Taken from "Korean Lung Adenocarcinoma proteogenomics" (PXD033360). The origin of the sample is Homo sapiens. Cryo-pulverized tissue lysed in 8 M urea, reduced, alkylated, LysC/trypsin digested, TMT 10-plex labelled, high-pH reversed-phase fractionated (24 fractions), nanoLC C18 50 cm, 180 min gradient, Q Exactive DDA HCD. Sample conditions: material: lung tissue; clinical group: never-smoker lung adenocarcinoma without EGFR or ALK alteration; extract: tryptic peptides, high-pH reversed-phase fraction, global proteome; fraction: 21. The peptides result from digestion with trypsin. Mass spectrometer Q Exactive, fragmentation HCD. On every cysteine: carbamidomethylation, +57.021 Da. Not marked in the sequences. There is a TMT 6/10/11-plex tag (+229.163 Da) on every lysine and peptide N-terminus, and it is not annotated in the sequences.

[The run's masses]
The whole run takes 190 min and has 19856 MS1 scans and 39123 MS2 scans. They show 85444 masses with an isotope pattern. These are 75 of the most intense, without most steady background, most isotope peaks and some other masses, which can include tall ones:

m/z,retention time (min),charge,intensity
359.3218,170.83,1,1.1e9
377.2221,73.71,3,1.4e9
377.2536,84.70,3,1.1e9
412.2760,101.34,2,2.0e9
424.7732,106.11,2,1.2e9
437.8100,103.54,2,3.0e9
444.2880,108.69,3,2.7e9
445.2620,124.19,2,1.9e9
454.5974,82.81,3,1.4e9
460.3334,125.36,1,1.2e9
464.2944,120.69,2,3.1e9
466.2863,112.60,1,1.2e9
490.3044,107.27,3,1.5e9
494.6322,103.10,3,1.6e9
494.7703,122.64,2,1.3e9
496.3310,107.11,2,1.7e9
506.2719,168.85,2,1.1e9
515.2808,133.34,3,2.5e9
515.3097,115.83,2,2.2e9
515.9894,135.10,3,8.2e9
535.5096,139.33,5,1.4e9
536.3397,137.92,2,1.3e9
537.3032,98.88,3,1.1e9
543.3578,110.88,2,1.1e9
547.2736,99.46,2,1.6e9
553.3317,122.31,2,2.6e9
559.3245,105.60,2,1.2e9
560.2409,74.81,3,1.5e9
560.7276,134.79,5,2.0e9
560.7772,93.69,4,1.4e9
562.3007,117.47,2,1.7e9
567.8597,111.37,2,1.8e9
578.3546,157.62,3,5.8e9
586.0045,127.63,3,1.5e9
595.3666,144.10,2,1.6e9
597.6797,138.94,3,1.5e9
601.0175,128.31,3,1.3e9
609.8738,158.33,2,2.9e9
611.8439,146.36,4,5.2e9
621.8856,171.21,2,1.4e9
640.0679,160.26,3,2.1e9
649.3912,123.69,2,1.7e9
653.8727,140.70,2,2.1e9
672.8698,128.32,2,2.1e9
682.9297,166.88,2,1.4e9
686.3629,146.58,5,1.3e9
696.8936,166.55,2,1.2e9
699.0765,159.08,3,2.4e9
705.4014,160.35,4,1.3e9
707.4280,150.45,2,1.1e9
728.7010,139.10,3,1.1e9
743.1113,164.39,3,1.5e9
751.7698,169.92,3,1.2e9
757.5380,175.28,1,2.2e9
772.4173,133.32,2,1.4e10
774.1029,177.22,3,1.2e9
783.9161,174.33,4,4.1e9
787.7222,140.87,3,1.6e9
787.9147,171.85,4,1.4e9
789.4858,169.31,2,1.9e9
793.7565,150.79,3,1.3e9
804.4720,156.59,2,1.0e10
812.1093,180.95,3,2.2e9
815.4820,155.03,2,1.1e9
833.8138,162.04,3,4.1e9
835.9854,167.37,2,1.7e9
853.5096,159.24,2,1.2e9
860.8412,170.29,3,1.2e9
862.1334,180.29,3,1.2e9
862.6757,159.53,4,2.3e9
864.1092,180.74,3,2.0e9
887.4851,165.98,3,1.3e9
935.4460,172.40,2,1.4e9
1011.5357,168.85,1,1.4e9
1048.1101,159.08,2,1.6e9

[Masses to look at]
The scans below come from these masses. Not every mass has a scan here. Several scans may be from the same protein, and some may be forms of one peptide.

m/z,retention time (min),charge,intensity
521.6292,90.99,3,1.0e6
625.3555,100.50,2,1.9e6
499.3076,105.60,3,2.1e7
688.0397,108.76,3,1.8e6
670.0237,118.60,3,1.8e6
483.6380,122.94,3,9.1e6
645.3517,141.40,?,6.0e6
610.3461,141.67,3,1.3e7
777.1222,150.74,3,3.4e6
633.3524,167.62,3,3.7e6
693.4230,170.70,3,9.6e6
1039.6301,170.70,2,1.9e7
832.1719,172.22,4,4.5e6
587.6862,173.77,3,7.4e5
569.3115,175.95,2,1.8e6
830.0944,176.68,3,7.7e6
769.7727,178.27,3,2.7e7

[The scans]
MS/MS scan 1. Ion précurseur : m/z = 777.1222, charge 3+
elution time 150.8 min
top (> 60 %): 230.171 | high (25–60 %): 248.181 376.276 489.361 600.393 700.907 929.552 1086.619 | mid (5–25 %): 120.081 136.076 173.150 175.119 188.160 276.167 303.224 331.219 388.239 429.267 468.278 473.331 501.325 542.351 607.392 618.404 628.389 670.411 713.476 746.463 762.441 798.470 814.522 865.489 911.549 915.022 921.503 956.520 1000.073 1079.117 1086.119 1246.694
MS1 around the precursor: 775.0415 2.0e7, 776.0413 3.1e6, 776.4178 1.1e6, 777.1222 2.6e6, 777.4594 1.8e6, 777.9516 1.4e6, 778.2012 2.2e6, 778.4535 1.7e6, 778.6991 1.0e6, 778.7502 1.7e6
ID: TGLVLTDIQREQQELK (prob. 99%)
Assigned peaks: 230.171 tag ion; 303.224 a1; 331.219 b1; 376.276 y1; 388.239 b2; 473.331 a3; 489.361 y2; 501.325 b3; 600.393 b4; 618.404 y3; 700.907 y9 2+; 713.476 b5; 746.463 y4; 814.522 b6; 865.489 y12 2+; 911.549 b7-H2O; 915.022 y13 2+; 929.552 b7; 1000.073 y15 2+

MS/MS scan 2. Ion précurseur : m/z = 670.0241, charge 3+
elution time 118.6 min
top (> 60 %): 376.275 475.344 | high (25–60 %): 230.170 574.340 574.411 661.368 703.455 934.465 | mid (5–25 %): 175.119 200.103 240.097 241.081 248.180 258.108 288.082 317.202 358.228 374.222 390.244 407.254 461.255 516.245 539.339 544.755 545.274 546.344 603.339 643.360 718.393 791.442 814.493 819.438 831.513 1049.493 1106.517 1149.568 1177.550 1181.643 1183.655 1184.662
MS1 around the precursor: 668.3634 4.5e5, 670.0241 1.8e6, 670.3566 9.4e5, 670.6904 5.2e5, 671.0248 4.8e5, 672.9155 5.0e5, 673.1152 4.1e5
ID: GSSLSGTDDGAQEVVK (prob. 99%)
Assigned peaks: 200.103 int. AQ; 230.170 tag ion; 240.097 int. QE-H2O; 258.108 int. QE; 288.082 int. DDG; 374.222 b2; 376.275 y1; 407.254 y5-H2O 2+; 461.255 b3; 475.344 y2; 546.344 a4; 574.340 b4; 574.411 y3; 643.360 b5-H2O; 661.368 b5; 703.455 y4; 718.393 b6; 791.442 a7; 814.493 y5-NH3; 819.438 b7; 831.513 y5; 934.465 b8; 1049.493 b9; 1106.517 b10; 1177.550 b11

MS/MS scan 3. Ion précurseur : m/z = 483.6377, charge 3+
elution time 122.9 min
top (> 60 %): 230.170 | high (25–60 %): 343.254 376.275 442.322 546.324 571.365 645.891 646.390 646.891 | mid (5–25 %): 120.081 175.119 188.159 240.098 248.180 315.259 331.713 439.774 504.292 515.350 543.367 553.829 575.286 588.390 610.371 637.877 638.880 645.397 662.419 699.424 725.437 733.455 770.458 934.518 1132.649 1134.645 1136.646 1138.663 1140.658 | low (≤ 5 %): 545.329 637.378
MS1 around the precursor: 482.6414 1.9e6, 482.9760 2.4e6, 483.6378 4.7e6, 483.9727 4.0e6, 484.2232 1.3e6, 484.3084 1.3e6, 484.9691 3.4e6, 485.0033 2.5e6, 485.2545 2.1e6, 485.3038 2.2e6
ID: LVEQAFRK (prob. 99%)
Assigned peaks: 120.081 imm(F); 230.170 tag ion; 315.259 a1; 331.713 y3-NH3 2+; 343.254 b1; 376.275 y1; 439.774 y5 2+; 442.322 b2; 504.292 y6 2+; 515.350 y2-NH3; 543.367 a3; 553.829 y7 2+; 571.365 b3; 662.419 y3-NH3; 699.424 b4; 733.455 y4-NH3; 770.458 b5

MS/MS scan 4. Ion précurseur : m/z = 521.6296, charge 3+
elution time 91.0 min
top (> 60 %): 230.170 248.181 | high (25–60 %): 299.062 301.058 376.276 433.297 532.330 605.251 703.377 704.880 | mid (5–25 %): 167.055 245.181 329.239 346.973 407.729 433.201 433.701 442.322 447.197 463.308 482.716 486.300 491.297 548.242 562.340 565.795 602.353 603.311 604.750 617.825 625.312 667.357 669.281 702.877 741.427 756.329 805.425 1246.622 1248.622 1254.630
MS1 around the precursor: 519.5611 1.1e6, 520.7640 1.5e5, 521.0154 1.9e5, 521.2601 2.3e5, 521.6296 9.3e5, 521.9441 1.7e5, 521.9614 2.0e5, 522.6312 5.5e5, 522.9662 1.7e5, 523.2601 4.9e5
ID: VLCRNEEGK (prob. 98%)
Assigned peaks: 230.170 tag ion; 329.239 b1; 376.276 y1; 433.297 y2; 442.322 b2; 562.340 y3; 565.795 b7 2+; 602.353 b3; 617.825 y8 2+; 741.427 b4-NH3; 805.425 y5

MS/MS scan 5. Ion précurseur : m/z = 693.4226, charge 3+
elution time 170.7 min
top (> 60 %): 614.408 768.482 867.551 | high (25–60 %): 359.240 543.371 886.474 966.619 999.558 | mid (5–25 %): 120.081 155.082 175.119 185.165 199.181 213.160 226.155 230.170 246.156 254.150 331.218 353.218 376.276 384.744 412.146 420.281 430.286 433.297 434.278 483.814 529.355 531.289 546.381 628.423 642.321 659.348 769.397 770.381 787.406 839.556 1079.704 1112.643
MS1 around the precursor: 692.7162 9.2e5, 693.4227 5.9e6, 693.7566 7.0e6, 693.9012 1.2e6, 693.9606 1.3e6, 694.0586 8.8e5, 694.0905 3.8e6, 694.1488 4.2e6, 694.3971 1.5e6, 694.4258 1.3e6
ID: TVLAPGVVLIVQQGDLAR (prob. 99%)
Assigned peaks: 155.082 int. PG; 175.119 y1; 185.165 int. VL-CO; 213.160 int. VL; 230.170 tag ion; 246.156 y2; 254.150 int. PGV; 331.218 b1; 353.218 int. PGVV; 359.240 y3; 430.286 b2; 531.289 y5; 543.371 b3; 614.408 b4; 642.321 y6-NH3; 659.348 y6; 768.482 b6; 769.397 y7-H2O; 770.381 y7-NH3; 787.406 y7; 839.556 a7; 867.551 b7; 886.474 y8; 966.619 b8; 999.558 y9; 1079.704 b9; 1112.643 y10

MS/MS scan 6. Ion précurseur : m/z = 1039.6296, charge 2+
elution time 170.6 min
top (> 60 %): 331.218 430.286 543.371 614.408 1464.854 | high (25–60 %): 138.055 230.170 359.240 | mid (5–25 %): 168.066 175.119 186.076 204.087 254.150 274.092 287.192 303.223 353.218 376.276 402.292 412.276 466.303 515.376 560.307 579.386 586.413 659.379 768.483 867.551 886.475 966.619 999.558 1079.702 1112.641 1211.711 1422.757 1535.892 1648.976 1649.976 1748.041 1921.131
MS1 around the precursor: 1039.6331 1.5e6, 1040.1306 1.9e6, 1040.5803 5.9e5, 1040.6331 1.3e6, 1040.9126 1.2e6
Same neutral mass as scan 5, in a different charge state and at about the same time. Shared peaks include that scan's b7, b8, b9, y1, y3, y8, y9 and y10.
ID: TVLAPGVVLIVQQGDLAR (prob. 99%)
Assigned peaks: 175.119 y1; 230.170 tag ion; 254.150 int. PGV; 303.223 a1; 331.218 b1; 353.218 int. PGVV; 359.240 y3; 402.292 a2; 412.276 b2-H2O; 430.286 b2; 466.303 int. PGVVL; 515.376 a3; 543.371 b3; 579.386 int. PGVVLI; 586.413 a4; 614.408 b4; 768.483 b6; 867.551 b7; 886.475 y8; 966.619 b8; 999.558 y9; 1079.702 b9; 1112.641 y10; 1211.711 y11; 1464.854 y14; 1535.892 y15; 1648.976 y16; 1649.976 y16 isotope; 1748.041 y17

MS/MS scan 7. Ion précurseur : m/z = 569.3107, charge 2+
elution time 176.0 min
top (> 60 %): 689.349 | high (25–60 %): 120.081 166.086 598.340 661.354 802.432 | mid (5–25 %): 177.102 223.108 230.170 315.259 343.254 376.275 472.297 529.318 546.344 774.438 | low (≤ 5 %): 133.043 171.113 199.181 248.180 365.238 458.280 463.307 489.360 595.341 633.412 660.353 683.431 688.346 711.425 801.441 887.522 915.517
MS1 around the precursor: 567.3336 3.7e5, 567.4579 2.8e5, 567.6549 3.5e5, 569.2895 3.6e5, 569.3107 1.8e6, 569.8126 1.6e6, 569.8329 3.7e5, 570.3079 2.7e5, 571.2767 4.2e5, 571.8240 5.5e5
ID: IEGCIIGF (prob. 99%)
Assigned peaks: 120.081 imm(F); 133.043 imm(C(cam)); 166.086 y1; 171.113 int. IG; 223.108 y2; 230.170 tag ion; 315.259 a1; 343.254 b1; 472.297 b2; 529.318 b3; 661.354 a4; 689.349 b4; 774.438 a5; 802.432 b5; 887.522 a6; 915.517 b6

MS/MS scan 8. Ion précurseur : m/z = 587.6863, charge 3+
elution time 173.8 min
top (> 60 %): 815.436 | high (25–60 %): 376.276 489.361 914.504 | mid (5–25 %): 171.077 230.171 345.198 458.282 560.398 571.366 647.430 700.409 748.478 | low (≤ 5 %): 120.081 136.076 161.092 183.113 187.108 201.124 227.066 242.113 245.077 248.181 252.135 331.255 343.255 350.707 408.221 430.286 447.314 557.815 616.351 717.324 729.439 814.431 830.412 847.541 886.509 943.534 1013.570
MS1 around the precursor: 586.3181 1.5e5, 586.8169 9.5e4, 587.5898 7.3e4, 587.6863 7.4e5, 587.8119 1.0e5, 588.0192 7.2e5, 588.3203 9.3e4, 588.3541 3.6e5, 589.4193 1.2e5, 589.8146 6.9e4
ID: DILEDVVTSAIK (prob. 99%)
Assigned peaks: 183.113 int. VT-H2O; 201.124 int. VT; 227.066 int. ED-H2O; 230.171 tag ion; 245.077 int. ED; 345.198 b1; 376.276 y1; 430.286 a2; 458.282 b2; 489.361 y2; 560.398 y3; 571.366 b3; 647.430 y4; 700.409 b4; 748.478 y5; 815.436 b5; 847.541 y6; 886.509 a6; 914.504 b6; 1013.570 b7

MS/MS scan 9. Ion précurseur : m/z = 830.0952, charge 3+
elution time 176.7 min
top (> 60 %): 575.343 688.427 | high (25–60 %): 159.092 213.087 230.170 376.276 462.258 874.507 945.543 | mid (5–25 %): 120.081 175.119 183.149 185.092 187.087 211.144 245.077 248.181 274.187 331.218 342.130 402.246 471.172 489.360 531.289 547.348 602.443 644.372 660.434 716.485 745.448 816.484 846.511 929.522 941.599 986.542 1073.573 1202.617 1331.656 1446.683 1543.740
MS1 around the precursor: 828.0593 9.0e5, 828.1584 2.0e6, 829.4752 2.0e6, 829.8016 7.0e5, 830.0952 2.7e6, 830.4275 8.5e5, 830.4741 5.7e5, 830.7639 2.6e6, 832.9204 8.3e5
ID: TMILWAPDEESGVWLEQVR (prob. 99%)
Assigned peaks: 159.092 imm(W); 175.119 y1; 185.092 int. PD-CO; 213.087 int. PD; 230.170 tag ion; 245.077 int. DE; 274.187 y2; 331.218 b1; 342.130 int. PDE; 402.246 y3; 462.258 b2; 471.172 int. PDEE; 531.289 y4; 547.348 a3; 575.343 b3; 644.372 y5; 660.434 a4; 688.427 b4; 846.511 a5; 874.507 b5; 929.522 y7; 945.543 b6; 986.542 y8; 1073.573 y9; 1202.617 y10; 1331.656 y11; 1446.683 y12; 1543.740 y13

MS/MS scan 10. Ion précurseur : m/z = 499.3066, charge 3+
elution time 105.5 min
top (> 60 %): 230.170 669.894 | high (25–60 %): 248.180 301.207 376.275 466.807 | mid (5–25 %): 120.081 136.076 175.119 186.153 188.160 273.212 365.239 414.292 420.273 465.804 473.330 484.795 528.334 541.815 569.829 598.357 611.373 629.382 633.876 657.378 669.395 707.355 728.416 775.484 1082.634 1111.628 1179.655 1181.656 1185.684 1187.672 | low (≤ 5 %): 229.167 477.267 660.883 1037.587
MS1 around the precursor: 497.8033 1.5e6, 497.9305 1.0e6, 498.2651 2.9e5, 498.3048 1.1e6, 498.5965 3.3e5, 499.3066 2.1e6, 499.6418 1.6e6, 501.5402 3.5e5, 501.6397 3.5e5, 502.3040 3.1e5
ID: ALNELGRHK (prob. 98%)
Assigned peaks: 230.170 tag ion; 273.212 a1; 301.207 b1; 376.275 y1; 414.292 b2; 420.273 y5 2+; 484.795 y6 2+; 528.334 b3; 541.815 y7 2+; 598.357 y8 2+; 629.382 a4; 657.378 b4; 1082.634 y7

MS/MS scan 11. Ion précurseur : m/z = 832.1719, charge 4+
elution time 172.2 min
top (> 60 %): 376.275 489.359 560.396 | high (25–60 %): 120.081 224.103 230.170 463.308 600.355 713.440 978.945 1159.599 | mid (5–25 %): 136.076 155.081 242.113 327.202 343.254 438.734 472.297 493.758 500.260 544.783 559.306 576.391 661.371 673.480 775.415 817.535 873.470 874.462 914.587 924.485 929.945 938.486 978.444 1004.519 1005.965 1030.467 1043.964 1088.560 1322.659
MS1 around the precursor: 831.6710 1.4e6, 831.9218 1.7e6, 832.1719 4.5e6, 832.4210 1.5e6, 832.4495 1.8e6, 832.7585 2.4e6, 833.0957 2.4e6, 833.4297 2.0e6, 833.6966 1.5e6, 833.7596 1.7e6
ID: IEQLCSGAAYCQFMDM(+15.99)LFPGSIALK at M+1 (prob. 50%) / IEQLCSGAAYCQFM(+15.99)DMLFPGSIALK at M+1 (prob. 45%)
Same sequence; the site is what is uncertain.
Assigned peaks for the first candidate: 120.081 imm(F); 136.076 imm(Y); 155.081 int. PG; 224.103 int. PGS-H2O; 230.170 tag ion; 242.113 int. PGS; 343.254 b1; 376.275 y1; 472.297 b2; 489.359 y2; 560.396 y3; 600.355 b3; 673.480 y4; 713.440 b4; 775.415 y12-H2O 2+; 817.535 y6; 873.470 b5; 914.587 y7; 1088.560 b8; 1159.599 b9; 1322.659 b10

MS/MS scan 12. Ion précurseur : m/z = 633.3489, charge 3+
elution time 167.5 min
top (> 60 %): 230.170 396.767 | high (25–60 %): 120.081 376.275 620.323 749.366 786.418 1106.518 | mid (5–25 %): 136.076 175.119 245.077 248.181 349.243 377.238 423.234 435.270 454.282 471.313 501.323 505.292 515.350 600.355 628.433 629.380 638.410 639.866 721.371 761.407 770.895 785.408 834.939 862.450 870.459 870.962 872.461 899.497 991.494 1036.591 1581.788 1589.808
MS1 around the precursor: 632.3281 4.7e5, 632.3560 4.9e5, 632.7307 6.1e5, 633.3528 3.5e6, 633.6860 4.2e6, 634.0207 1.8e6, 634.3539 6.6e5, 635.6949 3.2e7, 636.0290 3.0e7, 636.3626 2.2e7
ID: FQDEIEDFLRK (prob. 99%)
Assigned peaks: 120.081 imm(F); 230.170 tag ion; 245.077 int. DE; 349.243 a1; 376.275 y1; 377.238 b1; 396.767 y4 2+; 454.282 y5 2+; 505.292 b2; 515.350 y2-NH3; 620.323 b3; 628.433 y3-NH3; 639.866 y8 2+; 721.371 a4; 749.366 b4; 761.407 y10 2+; 862.450 b5; 991.494 b6; 1036.591 y6; 1106.518 b7

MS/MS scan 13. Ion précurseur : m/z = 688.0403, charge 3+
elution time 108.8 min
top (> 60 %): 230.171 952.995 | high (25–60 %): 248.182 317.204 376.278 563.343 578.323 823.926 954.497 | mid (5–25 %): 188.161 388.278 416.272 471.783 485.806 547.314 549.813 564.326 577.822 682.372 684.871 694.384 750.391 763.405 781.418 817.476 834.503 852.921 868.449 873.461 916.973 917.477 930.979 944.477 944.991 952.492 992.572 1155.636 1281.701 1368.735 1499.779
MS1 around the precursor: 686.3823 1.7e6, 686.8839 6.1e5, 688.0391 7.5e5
ID: SVFMSSTTSASGTGRK (prob. 99%)
Assigned peaks: 230.171 tag ion; 317.204 b1; 376.278 y1; 388.278 a2; 416.272 b2; 547.314 y9 2+; 563.343 b3; 682.372 precursor-NH3 3+; 684.871 y12 2+; 694.384 b4; 750.391 y13 2+; 763.405 b5-H2O; 781.418 b5; 817.476 y6-NH3; 823.926 y14 2+; 834.503 y6; 868.449 b6; 873.461 y15 2+; 992.572 y8; 1281.701 y11; 1368.735 y12; 1499.779 y13

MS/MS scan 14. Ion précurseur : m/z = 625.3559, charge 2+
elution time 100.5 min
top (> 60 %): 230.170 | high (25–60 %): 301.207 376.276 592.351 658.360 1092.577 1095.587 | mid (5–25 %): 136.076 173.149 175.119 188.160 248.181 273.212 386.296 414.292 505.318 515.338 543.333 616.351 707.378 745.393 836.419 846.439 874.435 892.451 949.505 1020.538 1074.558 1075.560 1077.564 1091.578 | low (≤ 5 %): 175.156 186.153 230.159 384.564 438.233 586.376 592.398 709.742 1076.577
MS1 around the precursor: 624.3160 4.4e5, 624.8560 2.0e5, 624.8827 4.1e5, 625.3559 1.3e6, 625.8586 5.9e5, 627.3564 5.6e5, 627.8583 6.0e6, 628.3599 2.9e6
ID: ALEDSEK (prob. 99%)
Assigned peaks: 230.170 tag ion; 273.212 a1; 301.207 b1; 376.276 y1; 386.296 a2; 414.292 b2; 505.318 y2; 515.338 a3; 543.333 b3; 592.351 y3; 616.351 precursor-H2O 2+; 658.360 b4; 707.378 y4; 745.393 b5; 836.419 y5; 846.439 a6; 874.435 b6; 949.505 y6

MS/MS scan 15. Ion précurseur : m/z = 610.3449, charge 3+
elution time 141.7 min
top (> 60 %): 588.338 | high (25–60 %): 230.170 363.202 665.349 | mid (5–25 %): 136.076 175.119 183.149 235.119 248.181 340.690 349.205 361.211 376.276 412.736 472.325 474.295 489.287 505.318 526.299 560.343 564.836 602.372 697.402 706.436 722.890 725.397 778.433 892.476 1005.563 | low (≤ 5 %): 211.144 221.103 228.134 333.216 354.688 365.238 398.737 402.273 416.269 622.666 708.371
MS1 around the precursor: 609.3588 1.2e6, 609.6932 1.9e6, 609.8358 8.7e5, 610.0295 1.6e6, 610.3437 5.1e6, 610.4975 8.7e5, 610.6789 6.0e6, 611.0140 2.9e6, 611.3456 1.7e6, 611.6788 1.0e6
ID: MLNHVLNICEK (prob. 99%)
Assigned peaks: 228.134 int. LN; 230.170 tag ion; 333.216 a1; 354.688 b4-NH3 2+; 361.211 b1; 363.202 b4 2+; 376.276 y1; 412.736 b5 2+; 474.295 b2; 505.318 y2; 526.299 b7 2+; 560.343 a3; 588.338 b3; 665.349 y3; 697.402 a4; 708.371 b4-NH3; 725.397 b4; 778.433 y4; 892.476 y5; 1005.563 y6

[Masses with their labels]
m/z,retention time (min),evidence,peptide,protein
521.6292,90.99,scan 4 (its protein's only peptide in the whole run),VLCRNEEGK,FYB1 (rests on one peptide)
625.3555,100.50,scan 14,ALEDSEK,ZC3H7B
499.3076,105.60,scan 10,ALNELGRHK,ZC3H7B
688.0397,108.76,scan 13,SVFMSSTTSASGTGRK,UFL1
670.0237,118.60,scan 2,GSSLSGTDDGAQEVVK,ARFGEF2
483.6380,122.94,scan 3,LVEQAFRK,FOXK1
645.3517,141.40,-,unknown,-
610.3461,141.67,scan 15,MLNHVLNICEK,NAA50
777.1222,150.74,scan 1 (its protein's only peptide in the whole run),TGLVLTDIQREQQELK,BUD13 (rests on one peptide)
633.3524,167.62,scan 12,FQDEIEDFLRK,UFL1
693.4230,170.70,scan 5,TVLAPGVVLIVQQGDLAR,PARP14
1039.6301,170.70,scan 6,TVLAPGVVLIVQQGDLAR,PARP14
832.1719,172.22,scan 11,IEQLCSGAAYCQFMDM(+15.99)LFPGSIALK at M+1 (site uncertain),MAPRE1
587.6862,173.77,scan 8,DILEDVVTSAIK,ARFGEF2
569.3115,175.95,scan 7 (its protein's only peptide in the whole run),IEGCIIGF,SNRPE (rests on one peptide)
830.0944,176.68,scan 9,TMILWAPDEESGVWLEQVR,ELP2
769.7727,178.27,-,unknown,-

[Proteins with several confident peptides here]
- Scans 2 and 8: 2 peptides of Brefeldin A-inhibited guanine nucleotide-exchange protein 2 (ARFGEF2, Q9Y6D5). These scans cover residues 275-302 of its 1785 residues.
- Scans 10 and 14: 2 peptides of Zinc finger CCCH domain-containing protein 7B (ZC3H7B, Q9UGR2). These scans cover residues 101-107 and 125-133 of its 977 residues.
- Scans 12 and 13: 2 peptides of E3 UFM1-protein ligase 1 (UFL1, O94874). These scans cover residues 478-488 and 519-534 of its 794 residues.